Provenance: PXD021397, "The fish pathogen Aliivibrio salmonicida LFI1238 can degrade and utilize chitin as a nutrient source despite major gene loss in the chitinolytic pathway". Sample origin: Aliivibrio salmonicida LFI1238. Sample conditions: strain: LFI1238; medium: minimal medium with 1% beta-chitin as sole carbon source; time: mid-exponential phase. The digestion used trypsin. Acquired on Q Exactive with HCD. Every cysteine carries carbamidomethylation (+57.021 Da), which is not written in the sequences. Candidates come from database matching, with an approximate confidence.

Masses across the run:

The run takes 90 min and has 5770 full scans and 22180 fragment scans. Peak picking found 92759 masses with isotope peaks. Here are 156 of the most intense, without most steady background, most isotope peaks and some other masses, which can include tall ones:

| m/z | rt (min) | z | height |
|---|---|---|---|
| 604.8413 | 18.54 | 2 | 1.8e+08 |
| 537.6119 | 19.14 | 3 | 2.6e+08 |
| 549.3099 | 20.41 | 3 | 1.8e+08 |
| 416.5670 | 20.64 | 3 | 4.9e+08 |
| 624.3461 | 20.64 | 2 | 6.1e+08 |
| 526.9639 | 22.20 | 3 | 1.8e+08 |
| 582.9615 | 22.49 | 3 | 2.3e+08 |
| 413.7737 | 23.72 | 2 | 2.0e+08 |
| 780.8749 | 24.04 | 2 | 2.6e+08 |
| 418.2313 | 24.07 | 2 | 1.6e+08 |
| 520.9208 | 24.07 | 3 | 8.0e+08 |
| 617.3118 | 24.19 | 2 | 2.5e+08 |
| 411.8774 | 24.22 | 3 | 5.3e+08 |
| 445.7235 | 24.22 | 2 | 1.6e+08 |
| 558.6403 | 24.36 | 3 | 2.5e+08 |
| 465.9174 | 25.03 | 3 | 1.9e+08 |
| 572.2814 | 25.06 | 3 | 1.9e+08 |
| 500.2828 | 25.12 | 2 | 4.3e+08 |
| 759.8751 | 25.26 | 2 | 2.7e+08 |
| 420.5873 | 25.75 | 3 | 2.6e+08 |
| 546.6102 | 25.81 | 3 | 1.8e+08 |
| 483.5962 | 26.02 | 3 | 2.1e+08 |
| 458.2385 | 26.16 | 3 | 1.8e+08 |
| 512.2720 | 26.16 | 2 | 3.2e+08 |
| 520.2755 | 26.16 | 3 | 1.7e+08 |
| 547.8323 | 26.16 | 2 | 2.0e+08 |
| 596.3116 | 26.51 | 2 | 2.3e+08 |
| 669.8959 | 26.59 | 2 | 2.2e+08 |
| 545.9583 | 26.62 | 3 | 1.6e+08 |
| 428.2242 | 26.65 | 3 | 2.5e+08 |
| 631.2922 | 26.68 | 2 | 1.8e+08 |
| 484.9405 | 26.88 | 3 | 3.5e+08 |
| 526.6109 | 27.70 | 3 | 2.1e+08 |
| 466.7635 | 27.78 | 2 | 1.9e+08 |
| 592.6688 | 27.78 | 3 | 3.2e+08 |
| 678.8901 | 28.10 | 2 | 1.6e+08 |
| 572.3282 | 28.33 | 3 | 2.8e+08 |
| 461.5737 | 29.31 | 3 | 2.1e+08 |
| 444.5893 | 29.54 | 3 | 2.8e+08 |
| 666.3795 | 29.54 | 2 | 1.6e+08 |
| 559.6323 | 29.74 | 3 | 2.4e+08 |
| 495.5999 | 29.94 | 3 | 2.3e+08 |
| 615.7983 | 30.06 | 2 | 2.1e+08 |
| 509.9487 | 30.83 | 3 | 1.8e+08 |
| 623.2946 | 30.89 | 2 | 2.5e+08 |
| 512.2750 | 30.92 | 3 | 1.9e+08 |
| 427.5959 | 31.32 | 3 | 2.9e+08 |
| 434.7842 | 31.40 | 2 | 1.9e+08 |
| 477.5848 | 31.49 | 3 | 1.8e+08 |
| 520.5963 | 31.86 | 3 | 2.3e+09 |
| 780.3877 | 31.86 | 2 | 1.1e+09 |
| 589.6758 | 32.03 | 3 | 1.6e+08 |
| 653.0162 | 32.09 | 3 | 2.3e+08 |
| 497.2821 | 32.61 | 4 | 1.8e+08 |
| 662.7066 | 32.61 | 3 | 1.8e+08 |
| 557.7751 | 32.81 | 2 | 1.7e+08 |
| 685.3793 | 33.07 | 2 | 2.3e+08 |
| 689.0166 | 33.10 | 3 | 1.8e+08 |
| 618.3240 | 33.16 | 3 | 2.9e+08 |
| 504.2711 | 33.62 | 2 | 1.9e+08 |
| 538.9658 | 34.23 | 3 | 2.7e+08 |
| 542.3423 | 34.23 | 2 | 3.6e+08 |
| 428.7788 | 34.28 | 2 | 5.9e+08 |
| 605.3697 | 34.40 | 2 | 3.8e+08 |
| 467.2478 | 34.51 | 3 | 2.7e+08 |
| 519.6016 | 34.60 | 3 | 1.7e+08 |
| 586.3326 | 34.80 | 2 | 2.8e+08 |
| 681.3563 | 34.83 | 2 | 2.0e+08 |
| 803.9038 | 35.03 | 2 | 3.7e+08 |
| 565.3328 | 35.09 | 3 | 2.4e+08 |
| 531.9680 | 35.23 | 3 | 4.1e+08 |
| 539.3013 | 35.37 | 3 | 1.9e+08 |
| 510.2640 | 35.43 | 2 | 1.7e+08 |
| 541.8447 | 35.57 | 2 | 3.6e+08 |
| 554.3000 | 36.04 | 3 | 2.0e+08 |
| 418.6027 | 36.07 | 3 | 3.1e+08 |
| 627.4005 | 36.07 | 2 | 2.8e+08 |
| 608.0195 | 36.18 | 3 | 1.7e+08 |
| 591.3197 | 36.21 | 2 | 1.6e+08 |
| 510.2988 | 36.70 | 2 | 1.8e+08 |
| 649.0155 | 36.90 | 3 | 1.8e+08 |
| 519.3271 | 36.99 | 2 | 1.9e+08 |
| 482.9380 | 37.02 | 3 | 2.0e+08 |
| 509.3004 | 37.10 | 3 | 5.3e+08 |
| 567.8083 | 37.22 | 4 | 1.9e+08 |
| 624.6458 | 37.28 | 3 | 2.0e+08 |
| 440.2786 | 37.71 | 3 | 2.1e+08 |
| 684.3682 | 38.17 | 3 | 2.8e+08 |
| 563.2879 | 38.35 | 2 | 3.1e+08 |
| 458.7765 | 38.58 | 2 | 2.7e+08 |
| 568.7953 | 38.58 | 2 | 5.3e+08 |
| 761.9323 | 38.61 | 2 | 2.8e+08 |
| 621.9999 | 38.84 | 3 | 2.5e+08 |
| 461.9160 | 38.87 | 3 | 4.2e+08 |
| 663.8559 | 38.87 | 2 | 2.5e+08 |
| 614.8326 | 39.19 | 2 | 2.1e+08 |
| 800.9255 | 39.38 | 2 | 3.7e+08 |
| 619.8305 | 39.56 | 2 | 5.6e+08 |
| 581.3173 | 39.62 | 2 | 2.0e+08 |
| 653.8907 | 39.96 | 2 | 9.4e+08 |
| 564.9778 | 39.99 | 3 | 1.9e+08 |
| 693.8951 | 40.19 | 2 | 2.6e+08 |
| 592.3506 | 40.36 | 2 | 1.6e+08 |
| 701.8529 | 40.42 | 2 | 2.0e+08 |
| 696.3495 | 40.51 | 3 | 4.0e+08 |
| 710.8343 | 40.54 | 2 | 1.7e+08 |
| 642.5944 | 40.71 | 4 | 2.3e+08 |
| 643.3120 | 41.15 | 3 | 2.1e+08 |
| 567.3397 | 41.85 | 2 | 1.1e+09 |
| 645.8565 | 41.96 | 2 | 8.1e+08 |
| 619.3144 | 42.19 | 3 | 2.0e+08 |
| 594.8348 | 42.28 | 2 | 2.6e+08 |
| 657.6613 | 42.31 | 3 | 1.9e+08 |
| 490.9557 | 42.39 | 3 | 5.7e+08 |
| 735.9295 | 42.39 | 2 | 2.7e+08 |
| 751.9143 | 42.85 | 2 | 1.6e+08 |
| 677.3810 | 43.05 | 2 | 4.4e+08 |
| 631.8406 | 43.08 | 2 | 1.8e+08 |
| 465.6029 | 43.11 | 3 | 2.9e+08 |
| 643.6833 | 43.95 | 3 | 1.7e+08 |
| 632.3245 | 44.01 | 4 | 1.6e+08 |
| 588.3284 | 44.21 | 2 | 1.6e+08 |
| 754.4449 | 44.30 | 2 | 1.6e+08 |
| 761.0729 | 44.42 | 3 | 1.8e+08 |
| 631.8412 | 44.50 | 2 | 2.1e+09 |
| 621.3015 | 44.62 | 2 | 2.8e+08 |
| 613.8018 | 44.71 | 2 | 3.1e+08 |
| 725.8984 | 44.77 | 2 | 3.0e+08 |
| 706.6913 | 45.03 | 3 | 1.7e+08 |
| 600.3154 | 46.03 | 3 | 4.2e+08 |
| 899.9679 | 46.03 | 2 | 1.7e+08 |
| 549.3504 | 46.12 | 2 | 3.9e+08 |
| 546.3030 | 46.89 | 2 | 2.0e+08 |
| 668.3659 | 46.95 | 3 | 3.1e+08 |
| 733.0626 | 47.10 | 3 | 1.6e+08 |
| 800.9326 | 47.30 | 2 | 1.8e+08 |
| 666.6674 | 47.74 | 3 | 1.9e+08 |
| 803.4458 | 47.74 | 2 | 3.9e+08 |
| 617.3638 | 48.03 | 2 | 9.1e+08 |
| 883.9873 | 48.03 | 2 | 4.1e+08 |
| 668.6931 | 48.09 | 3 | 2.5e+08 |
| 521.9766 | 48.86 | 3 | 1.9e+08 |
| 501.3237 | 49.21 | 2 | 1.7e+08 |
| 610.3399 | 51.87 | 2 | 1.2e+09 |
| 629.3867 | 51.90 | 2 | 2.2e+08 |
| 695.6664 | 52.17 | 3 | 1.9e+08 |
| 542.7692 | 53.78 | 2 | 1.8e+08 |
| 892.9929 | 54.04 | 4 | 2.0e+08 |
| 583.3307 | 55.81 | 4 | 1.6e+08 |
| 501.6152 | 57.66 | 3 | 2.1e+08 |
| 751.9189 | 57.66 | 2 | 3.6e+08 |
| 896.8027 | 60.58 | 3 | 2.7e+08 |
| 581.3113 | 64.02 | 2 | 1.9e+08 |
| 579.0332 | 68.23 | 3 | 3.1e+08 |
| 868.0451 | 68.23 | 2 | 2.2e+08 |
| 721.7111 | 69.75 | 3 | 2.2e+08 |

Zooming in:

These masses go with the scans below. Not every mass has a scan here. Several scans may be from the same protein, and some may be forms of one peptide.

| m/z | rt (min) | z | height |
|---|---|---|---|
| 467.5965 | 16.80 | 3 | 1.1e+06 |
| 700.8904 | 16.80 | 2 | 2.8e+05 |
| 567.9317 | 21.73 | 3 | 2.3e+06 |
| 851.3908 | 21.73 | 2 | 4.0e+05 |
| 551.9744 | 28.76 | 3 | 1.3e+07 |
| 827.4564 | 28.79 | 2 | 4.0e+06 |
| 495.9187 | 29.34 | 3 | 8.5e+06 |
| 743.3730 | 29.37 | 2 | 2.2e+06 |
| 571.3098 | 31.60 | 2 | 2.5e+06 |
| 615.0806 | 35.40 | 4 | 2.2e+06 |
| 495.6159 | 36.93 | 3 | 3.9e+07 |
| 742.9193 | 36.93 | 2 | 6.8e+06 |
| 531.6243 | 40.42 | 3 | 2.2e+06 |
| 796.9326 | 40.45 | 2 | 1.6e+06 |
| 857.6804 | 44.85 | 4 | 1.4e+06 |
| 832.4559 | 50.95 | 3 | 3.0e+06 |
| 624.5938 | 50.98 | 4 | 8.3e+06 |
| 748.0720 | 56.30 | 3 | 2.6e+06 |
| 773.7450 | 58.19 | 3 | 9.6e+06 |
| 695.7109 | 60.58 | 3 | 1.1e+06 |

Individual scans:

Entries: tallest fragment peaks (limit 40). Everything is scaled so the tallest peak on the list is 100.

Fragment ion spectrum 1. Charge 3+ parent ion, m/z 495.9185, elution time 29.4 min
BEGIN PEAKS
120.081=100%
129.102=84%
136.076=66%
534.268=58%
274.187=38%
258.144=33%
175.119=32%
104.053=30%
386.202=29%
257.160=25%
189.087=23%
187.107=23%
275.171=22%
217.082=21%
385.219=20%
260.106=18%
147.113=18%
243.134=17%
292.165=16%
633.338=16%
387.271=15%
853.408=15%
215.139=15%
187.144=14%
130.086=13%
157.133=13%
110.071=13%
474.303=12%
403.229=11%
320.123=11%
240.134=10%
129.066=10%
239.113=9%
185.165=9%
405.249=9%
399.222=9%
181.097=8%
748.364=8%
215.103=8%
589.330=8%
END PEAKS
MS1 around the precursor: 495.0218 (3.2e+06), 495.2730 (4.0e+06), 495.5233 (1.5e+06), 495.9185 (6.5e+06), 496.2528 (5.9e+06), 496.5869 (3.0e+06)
Annotation:
* 147.11 = y(1)
* 275.17 = y(2)
* 403.23 = y(3)
* 534.27 = y(4)
* 633.34 = y(5)
* 748.36 = y(6)
* 292.17 = b(2)
* 405.25 = b(3)
* 853.41 = b(7)
* 129.10 = y(1)-H2O
* 130.09 = y(1)-NH3
* 257.16 = y(2)-H2O
* 258.14 = y(2)-NH3
* 385.22 = y(3)-H2O
* 386.20 = y(3)-NH3
* 187.11 = int DV-CO
* 215.10 = int DV
* 215.14 = int LE-CO
* 243.13 = int LE
* 260.11 = int MQ
* 320.12 = int FGD
* 104.05 = immonium M
* 120.08 = immonium F
* 136.08 = immonium Y
First choice: YKLEFGDVMQQK, very high
From: Outer membrane assembly protein (VSAL_I2229, B6EIY8)

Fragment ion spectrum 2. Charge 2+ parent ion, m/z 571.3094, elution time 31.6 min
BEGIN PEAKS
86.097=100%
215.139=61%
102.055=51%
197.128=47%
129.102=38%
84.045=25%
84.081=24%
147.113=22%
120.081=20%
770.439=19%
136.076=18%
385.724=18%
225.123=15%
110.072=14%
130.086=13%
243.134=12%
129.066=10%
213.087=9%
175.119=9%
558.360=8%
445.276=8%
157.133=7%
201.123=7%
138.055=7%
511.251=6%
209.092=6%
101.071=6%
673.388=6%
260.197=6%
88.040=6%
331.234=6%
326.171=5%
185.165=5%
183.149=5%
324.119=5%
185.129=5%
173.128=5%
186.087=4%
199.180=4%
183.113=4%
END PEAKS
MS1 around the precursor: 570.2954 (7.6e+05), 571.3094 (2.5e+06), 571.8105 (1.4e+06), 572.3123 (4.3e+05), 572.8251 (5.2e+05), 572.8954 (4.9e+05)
Annotation:
* 147.11 = y(1)
* 260.20 = y(2)
* 331.23 = y(3)
* 445.28 = y(4)
* 558.36 = y(5)
* 673.39 = y(6)
* 770.44 = y(7)
* 385.72 = y(7)(2+)
* 243.13 = b(2)
* 129.10 = y(1)-H2O
* 130.09 = y(1)-NH3
* 225.12 = b(2)-H2O
* 102.06 = a(1)
* 215.14 = a(2)
* 157.13 = int AL-CO
* 185.13 = int AL
* 186.09 = int NA
* 213.09 = int PD
* 326.17 = int PDL
* 511.25 = int PDLNA
* 84.05 = immonium E-H2O
* 84.08 = immonium K-NH3
* 86.10 = immonium L/I
* 88.04 = immonium D
First choice: EIEPDLNALK, very high
From: Outer membrane assembly protein (VSAL_I2229, B6EIY8)

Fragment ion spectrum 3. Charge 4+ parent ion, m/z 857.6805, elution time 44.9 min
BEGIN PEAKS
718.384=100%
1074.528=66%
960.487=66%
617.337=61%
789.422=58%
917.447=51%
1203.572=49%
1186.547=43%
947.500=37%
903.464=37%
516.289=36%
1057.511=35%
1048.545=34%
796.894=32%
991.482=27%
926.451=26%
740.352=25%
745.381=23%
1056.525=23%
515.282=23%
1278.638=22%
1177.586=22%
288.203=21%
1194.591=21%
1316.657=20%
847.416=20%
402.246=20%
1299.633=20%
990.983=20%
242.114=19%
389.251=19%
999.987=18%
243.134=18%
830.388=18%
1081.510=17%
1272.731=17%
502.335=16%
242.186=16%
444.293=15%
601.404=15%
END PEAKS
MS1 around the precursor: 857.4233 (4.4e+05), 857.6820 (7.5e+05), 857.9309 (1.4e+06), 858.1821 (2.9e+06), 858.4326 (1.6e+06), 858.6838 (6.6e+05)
Annotation:
* 288.20 = y(2)
* 402.25 = y(3)
* 516.29 = y(4)
* 617.34 = y(5)
* 718.38 = y(6)
* 789.42 = y(7)
* 903.46 = y(8)
* 960.49 = y(9)
* 1074.53 = y(10)
* 1203.57 = y(11)
* 1316.66 = y(12)
* 242.19 = b(2)
* 830.39 = b(8)
* 740.35 = b(14)(2+)
* 796.89 = b(15)(2+)
* 847.42 = b(16)(2+)
* 926.45 = b(18)(2+)
* 999.99 = b(19)(2+)
* 1056.53 = b(20)(2+)
* 1177.59 = b(22)(2+)
* 1057.51 = y(10)-NH3
* 1186.55 = y(11)-NH3
* 1299.63 = y(12)-NH3
* 917.45 = b(18)-H2O(2+)
* 990.98 = b(19)-H2O(2+)
* 991.48 = b(19)-NH3(2+)
* 243.13 = int LE
First choice: IKGSDEAEKTDFSALTASFLLENGNATTNNIR, very high
From: Outer membrane assembly protein (VSAL_I2229, B6EIY8)

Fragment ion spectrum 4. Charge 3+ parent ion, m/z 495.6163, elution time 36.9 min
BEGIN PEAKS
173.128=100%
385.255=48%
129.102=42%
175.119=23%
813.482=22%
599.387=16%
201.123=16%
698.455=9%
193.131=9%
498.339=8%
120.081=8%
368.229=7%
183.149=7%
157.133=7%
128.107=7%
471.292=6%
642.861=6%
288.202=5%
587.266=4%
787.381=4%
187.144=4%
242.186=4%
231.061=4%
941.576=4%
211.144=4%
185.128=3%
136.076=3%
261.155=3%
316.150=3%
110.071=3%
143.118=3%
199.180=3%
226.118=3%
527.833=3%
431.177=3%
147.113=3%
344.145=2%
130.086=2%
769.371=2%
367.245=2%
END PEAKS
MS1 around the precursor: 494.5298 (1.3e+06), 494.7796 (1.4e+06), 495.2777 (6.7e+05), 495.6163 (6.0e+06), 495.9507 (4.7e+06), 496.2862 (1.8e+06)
Annotation:
* 175.12 = y(1)
* 288.20 = y(2)
* 385.26 = y(3)
* 193.13 = y(3)(2+)
* 498.34 = y(4)
* 599.39 = y(5)
* 698.46 = y(6)
* 813.48 = y(7)
* 941.58 = y(8)
* 471.29 = y(8)(2+)
* 527.83 = y(9)(2+)
* 642.86 = y(11)(2+)
* 201.12 = b(2)
* 316.15 = b(3)
* 431.18 = b(4)
* 787.38 = b(7)
* 367.25 = y(3)-H2O
* 368.23 = y(3)-NH3
* 769.37 = b(7)-H2O
* 173.13 = a(2)
* 183.15 = int IP-CO
* 211.14 = int IP
* 231.06 = int DD
* 242.19 = int LK
* 344.15 = int IDD
First choice: SIDDLKDVTIPIR, very high
From: Outer membrane assembly protein (VSAL_I2229, B6EIY8)

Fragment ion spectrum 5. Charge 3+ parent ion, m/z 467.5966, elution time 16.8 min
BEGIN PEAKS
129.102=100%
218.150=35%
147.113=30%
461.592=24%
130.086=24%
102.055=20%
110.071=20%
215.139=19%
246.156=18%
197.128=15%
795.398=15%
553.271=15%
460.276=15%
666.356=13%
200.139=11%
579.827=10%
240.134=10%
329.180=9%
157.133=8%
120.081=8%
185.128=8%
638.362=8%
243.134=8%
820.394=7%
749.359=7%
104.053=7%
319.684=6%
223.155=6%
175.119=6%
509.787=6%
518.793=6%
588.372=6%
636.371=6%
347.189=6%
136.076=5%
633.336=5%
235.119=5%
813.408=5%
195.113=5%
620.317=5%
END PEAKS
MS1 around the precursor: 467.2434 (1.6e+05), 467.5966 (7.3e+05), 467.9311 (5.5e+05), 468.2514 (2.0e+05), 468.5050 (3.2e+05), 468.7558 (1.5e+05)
Annotation:
* 147.11 = y(1)
* 218.15 = y(2)
* 347.19 = y(3)
* 460.28 = y(4)
* 588.37 = y(5)
* 579.83 = y(10)(2+)
* 636.37 = y(11)(2+)
* 243.13 = b(2)
* 813.41 = b(7)
* 129.10 = y(1)-H2O
* 130.09 = y(1)-NH3
* 200.14 = y(2)-H2O
* 329.18 = y(3)-H2O
* 553.27 = b(5)-H2O
* 666.36 = b(6)-H2O
* 795.40 = b(7)-H2O
* 518.79 = b(9)-H2O(2+)
* 102.06 = a(1)
* 215.14 = a(2)
* 461.59 = precursor-H2O(3+)
First choice: ELDRGIEKLEAK, very high
From: Outer membrane assembly protein (VSAL_I2229, B6EIY8)

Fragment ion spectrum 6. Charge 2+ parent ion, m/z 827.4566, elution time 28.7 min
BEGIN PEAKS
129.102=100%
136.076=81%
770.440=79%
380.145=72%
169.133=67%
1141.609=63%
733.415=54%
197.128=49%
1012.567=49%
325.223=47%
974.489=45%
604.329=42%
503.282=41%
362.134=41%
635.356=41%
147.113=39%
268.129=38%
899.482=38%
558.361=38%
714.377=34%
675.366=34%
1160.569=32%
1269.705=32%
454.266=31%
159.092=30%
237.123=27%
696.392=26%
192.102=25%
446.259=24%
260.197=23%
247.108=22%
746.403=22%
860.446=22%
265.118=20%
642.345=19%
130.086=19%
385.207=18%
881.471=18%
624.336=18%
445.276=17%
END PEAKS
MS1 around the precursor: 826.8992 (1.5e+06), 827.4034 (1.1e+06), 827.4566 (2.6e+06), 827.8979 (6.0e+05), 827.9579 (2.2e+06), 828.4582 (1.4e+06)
Relative to scan 2, this peptide measures about 512.29 Da heavier. The peaks in common include scan 2's y(1), y(2), y(4), y(5) and y(7).
Annotation:
* 147.11 = y(1)
* 260.20 = y(2)
* 445.28 = y(4)
* 558.36 = y(5)
* 770.44 = y(7)
* 899.48 = y(8)
* 1012.57 = y(9)
* 1141.61 = y(10)
* 1269.71 = y(11)
* 635.36 = y(11)(2+)
* 733.42 = y(13)(2+)
* 385.21 = b(4)
* 642.35 = b(6)
* 129.10 = y(1)-H2O
* 130.09 = y(1)-NH3
* 881.47 = y(8)-H2O
* 268.13 = b(3)-H2O
* 624.34 = b(6)-H2O
* 325.22 = int PVK
* 454.27 = int PVKE
* 696.39 = int PVKEIE
First choice: STPVKEIEPDLNALK, very high
From: Outer membrane assembly protein (VSAL_I2229, B6EIY8)
Probably mixed in: YTDLWNNAATGPTTK (2+), giving b(2) 265.12, b(3) 380.15, y(4) 446.26, y(5) 503.28, y(6) 604.33, y(7) 675.37, y(8) 746.40, y(9) 860.45, y(10) 974.49, y(11) 1160.57

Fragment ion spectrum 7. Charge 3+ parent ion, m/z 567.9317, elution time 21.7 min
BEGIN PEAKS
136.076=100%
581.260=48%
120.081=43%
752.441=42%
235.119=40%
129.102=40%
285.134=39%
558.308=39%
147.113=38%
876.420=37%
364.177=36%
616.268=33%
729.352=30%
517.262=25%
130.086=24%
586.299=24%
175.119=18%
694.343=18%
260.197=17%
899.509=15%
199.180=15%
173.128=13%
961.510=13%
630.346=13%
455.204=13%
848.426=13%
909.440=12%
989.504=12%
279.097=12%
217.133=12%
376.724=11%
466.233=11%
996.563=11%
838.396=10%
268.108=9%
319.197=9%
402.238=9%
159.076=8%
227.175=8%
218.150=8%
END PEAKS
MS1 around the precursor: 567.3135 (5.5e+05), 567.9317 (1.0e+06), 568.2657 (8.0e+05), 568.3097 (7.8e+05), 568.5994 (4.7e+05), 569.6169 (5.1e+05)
Annotation:
* 147.11 = y(1)
* 218.15 = y(2)
* 319.20 = y(3)
* 466.23 = y(4)
* 581.26 = y(5)
* 694.34 = y(6)
* 838.40 = y(8)
* 285.13 = b(2)
* 586.30 = b(5)
* 129.10 = y(1)-H2O
* 130.09 = y(1)-NH3
* 517.26 = y(5)-CH4SO
* 630.35 = y(6)-CH4SO
* 455.20 = b(4)-H2O
* 279.10 = int YD
* 120.08 = immonium F
* 136.08 = immonium Y
First choice: FHSTLYDGSIDM[+15.9949]TAK, very high
From: Outer membrane assembly protein (VSAL_I2229, B6EIY8)

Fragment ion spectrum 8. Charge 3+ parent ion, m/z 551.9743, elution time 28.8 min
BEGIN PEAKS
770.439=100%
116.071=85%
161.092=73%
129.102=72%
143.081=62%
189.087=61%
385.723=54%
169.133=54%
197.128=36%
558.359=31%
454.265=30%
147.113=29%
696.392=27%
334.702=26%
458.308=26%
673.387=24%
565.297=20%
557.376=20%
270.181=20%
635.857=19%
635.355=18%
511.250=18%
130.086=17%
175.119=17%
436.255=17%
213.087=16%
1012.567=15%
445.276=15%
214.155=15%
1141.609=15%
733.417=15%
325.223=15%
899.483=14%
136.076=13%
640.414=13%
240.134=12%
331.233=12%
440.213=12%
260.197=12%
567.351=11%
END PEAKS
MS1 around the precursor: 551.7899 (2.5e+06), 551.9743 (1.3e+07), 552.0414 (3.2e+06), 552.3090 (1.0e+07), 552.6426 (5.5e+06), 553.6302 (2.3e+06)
The same neutral mass as scan 6, at another charge and at about the same time. The peaks in common include scan 6's y(4), y(5), y(7), y(8), y(9), y(10), y(11)(2+) and y(13)(2+).
Annotation:
* 147.11 = y(1)
* 260.20 = y(2)
* 331.23 = y(3)
* 445.28 = y(4)
* 558.36 = y(5)
* 673.39 = y(6)
* 770.44 = y(7)
* 385.72 = y(7)(2+)
* 899.48 = y(8)
* 1012.57 = y(9)
* 1141.61 = y(10)
* 635.36 = y(11)(2+)
* 733.42 = y(13)(2+)
* 189.09 = b(2)
* 129.10 = y(1)-H2O
* 130.09 = y(1)-NH3
* 161.09 = a(2)
* 169.13 = int PV-CO
* 197.13 = int PV
* 213.09 = int PD
* 325.22 = int PVK
* 440.21 = int PDLN
* 454.27 = int PVKE
* 511.25 = int PDLNA
* 567.35 = int PVKEI
* 696.39 = int PVKEIE
* 635.86 = y(11)(2+)+i
First choice: STPVKEIEPDLNALK, very high
From: Outer membrane assembly protein (VSAL_I2229, B6EIY8)

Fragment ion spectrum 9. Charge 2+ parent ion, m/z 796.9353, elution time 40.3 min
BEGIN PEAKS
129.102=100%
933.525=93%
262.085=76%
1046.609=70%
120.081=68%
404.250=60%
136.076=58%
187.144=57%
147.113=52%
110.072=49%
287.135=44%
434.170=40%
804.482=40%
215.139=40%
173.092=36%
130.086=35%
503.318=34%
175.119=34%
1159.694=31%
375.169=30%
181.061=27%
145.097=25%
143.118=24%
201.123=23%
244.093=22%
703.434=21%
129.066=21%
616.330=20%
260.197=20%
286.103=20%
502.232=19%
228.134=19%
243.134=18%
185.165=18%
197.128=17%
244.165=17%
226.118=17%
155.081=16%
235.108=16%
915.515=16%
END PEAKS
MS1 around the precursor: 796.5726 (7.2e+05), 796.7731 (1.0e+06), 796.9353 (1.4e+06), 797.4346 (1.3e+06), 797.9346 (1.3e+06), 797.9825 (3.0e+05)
Annotation:
* 147.11 = y(1)
* 260.20 = y(2)
* 404.25 = y(4)
* 503.32 = y(5)
* 703.43 = y(7)
* 804.48 = y(8)
* 933.53 = y(9)
* 1046.61 = y(10)
* 1159.69 = y(11)
* 173.09 = b(2)
* 287.14 = b(3)
* 434.17 = b(4)
* 129.10 = y(1)-H2O
* 130.09 = y(1)-NH3
* 915.52 = y(9)-H2O
* 155.08 = b(2)-H2O
* 145.10 = a(2)
* 201.12 = int SI
* 215.14 = int IE-CO
* 243.13 = int IE
* 262.09 = int NM[+15.9949]
* 375.17 = int NM[+15.9949]L
First choice: TANM[+15.9949]LIETSIVGSLK, very high
From: Outer membrane assembly protein (VSAL_I2229, B6EIY8)

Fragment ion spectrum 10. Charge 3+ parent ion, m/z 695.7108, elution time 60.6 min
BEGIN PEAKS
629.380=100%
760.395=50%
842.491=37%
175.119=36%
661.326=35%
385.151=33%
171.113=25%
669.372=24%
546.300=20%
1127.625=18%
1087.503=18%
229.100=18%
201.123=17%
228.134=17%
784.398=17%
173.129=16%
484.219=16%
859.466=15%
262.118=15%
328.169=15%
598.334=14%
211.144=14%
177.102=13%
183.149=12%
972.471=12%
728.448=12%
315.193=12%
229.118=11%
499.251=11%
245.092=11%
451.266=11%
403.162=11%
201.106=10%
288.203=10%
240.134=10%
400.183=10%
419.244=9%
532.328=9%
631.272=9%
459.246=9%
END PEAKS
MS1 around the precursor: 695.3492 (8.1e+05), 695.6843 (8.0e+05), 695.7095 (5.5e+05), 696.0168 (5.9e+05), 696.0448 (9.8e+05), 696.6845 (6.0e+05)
Annotation:
* 175.12 = y(1)
* 288.20 = y(2)
* 419.24 = y(3)
* 532.33 = y(4)
* 629.38 = y(5)
* 315.19 = y(5)(2+)
* 728.45 = y(6)
* 842.49 = y(7)
* 1127.63 = y(10)
* 171.11 = b(2)
* 669.37 = y(13)-NH3(2+)
* 598.33 = b(6)-H2O
* 183.15 = int PL-CO
* 211.14 = int PL
* 228.13 = int IN
* 262.12 = int NF
* 400.18 = int N[+0.9840]GIN
First choice: VAINFADGAVN[+0.9840]GINVPLMIR, high
From: Outer membrane assembly protein (VSAL_I2229, B6EIY8)

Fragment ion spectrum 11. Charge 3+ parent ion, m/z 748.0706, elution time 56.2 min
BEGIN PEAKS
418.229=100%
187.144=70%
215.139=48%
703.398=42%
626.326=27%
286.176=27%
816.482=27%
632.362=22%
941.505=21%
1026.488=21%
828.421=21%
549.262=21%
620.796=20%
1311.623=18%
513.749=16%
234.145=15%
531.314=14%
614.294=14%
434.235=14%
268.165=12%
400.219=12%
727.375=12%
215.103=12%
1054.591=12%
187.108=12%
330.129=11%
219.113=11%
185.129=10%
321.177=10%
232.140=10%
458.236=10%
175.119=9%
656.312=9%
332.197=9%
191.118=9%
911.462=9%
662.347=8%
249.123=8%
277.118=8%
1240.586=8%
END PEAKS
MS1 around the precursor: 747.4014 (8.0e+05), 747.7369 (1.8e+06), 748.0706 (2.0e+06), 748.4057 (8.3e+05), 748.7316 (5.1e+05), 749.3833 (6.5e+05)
Annotation:
* 234.15 = y(2)
* 321.18 = y(3)
* 418.23 = y(4)
* 531.31 = y(5)
* 632.36 = y(6)
* 703.40 = y(7)
* 816.48 = y(8)
* 277.12 = b(2)
* 614.29 = b(5)
* 911.46 = b(8)
* 1026.49 = b(9)
* 513.75 = b(9)(2+)
* 1240.59 = b(11)
* 620.80 = b(11)(2+)
* 1311.62 = b(12)
* 656.31 = b(12)(2+)
* 400.22 = y(4)-H2O
* 249.12 = a(2)
* 185.13 = int AL
* 187.11 = int DV-CO
* 187.14 = int TL-CO
* 215.10 = int DV
* 215.14 = int TL
* 268.17 = int LAT-H2O
* 286.18 = int LAT
* 330.13 = int DVD
First choice: FELHSPSIDVDALLATLPSSK with an M+2 precursor, very high
From: Outer membrane assembly protein (VSAL_I2229, B6EIY8)

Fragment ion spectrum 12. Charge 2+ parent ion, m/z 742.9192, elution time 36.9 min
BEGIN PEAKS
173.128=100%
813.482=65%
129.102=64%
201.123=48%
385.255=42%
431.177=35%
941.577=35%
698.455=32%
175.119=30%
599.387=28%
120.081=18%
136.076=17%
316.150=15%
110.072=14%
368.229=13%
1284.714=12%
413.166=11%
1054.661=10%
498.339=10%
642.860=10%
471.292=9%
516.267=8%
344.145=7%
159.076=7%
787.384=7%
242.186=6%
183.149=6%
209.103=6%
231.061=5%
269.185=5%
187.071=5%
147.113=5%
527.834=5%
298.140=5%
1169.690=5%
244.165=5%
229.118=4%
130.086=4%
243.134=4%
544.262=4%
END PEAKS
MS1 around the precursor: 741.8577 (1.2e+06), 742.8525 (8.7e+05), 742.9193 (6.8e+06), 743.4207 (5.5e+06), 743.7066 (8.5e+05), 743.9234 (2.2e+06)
The same neutral mass as scan 4, in a different charge state and at about the same time. Recurring here: scan 4's y(4), y(5), y(6), y(7), y(8), y(8)(2+), y(9)(2+) and y(11)(2+).
Annotation:
* 175.12 = y(1)
* 385.26 = y(3)
* 498.34 = y(4)
* 599.39 = y(5)
* 698.46 = y(6)
* 813.48 = y(7)
* 941.58 = y(8)
* 471.29 = y(8)(2+)
* 1054.66 = y(9)
* 527.83 = y(9)(2+)
* 1169.69 = y(10)
* 1284.71 = y(11)
* 642.86 = y(11)(2+)
* 201.12 = b(2)
* 316.15 = b(3)
* 431.18 = b(4)
* 544.26 = b(5)
* 787.38 = b(7)
* 368.23 = y(3)-NH3
* 298.14 = b(3)-H2O
* 413.17 = b(4)-H2O
* 173.13 = a(2)
* 516.27 = a(5)
* 229.12 = int ID
* 231.06 = int DD
* 242.19 = int LK
* 344.15 = int IDD
First choice: SIDDLKDVTIPIR, very high
From: Outer membrane assembly protein (VSAL_I2229, B6EIY8)

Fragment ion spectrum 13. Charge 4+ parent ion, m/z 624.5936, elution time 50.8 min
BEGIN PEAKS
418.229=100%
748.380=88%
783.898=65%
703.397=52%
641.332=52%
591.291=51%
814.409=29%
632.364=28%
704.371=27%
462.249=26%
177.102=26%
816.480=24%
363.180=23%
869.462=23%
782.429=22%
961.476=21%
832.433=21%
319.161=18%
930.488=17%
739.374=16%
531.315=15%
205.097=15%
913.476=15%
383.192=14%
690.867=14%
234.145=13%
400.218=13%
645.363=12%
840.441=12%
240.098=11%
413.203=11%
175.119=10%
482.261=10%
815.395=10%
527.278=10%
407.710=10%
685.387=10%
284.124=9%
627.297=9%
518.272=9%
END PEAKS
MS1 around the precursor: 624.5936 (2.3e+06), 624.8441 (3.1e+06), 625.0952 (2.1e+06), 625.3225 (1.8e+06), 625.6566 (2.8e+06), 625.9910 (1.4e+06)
Annotation:
* 234.15 = y(2)
* 418.23 = y(4)
* 531.32 = y(5)
* 632.36 = y(6)
* 703.40 = y(7)
* 816.48 = y(8)
* 782.43 = b(6)
* 869.46 = b(7)
* 527.28 = b(9)(2+)
* 641.33 = b(11)(2+)
* 690.87 = b(12)(2+)
* 748.38 = b(13)(2+)
* 783.90 = b(14)(2+)
* 840.44 = b(15)(2+)
* 400.22 = y(4)-H2O
* 685.39 = y(7)-H2O
* 518.27 = b(9)-H2O(2+)
* 739.37 = b(13)-H2O(2+)
* 413.20 = int PSID
* 627.30 = int PSIDVD
First choice: VRFELHSPSIDVDALLATLPSSK, very high
From: Outer membrane assembly protein (VSAL_I2229, B6EIY8)
Probably mixed in: VPADVFQGVEQIEVGMR (3+), giving y(1) 175.12, y(3) 363.18, b(4) 383.19, y(4) 462.25, b(5) 482.26, y(5) 591.29, y(6) 704.37, b(8) 814.41, y(7) 832.43, b(9) 913.48, y(8) 961.48

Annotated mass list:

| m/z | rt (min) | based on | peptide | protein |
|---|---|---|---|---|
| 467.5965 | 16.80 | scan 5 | ELDRGIEKLEAK | Outer membrane assembly protein (B6EIY8) |
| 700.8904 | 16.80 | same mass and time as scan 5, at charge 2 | ELDRGIEKLEAK | Outer membrane assembly protein (B6EIY8) |
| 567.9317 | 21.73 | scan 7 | FHSTLYDGSIDM[+15.9949]TAK | Outer membrane assembly protein (B6EIY8) |
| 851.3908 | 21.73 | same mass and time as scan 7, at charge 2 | FHSTLYDGSIDM[+15.9949]TAK | Outer membrane assembly protein (B6EIY8) |
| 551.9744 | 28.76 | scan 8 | STPVKEIEPDLNALK | Outer membrane assembly protein (B6EIY8) |
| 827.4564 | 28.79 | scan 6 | STPVKEIEPDLNALK | Outer membrane assembly protein (B6EIY8) |
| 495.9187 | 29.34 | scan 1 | YKLEFGDVMQQK | Outer membrane assembly protein (B6EIY8) |
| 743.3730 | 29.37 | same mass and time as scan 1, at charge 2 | YKLEFGDVMQQK | Outer membrane assembly protein (B6EIY8) |
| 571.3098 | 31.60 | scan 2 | EIEPDLNALK | Outer membrane assembly protein (B6EIY8) |
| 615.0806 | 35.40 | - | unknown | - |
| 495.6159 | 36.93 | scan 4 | SIDDLKDVTIPIR | Outer membrane assembly protein (B6EIY8) |
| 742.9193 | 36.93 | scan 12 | SIDDLKDVTIPIR | Outer membrane assembly protein (B6EIY8) |
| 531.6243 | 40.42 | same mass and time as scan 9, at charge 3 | TANM[+15.9949]LIETSIVGSLK | Outer membrane assembly protein (B6EIY8) |
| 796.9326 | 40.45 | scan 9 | TANM[+15.9949]LIETSIVGSLK | Outer membrane assembly protein (B6EIY8) |
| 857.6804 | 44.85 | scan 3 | IKGSDEAEKTDFSALTASFLLENGNATTNNIR | Outer membrane assembly protein (B6EIY8) |
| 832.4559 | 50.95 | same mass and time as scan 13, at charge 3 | VRFELHSPSIDVDALLATLPSSK | Outer membrane assembly protein (B6EIY8) |
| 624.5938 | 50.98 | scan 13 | VRFELHSPSIDVDALLATLPSSK | Outer membrane assembly protein (B6EIY8) |
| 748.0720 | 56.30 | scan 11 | FELHSPSIDVDALLATLPSSK with an M+2 precursor | Outer membrane assembly protein (B6EIY8) |
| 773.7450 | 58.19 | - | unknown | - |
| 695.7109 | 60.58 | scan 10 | VAINFADGAVN[+0.9840]GINVPLMIR | Outer membrane assembly protein (B6EIY8) |

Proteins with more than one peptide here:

- Scans 1, 2, 3, 4, 5, 6, 7, 8, 9, 10, 11, 12 and 13: 11 peptides of Outer membrane assembly protein (VSAL_I2229, B6EIY8). These scans cover residues 379-401, 418-432, 471-485, 547-566, 577-608, 628-642, 648-660, 670-681 and 685-696 of its 719 residues.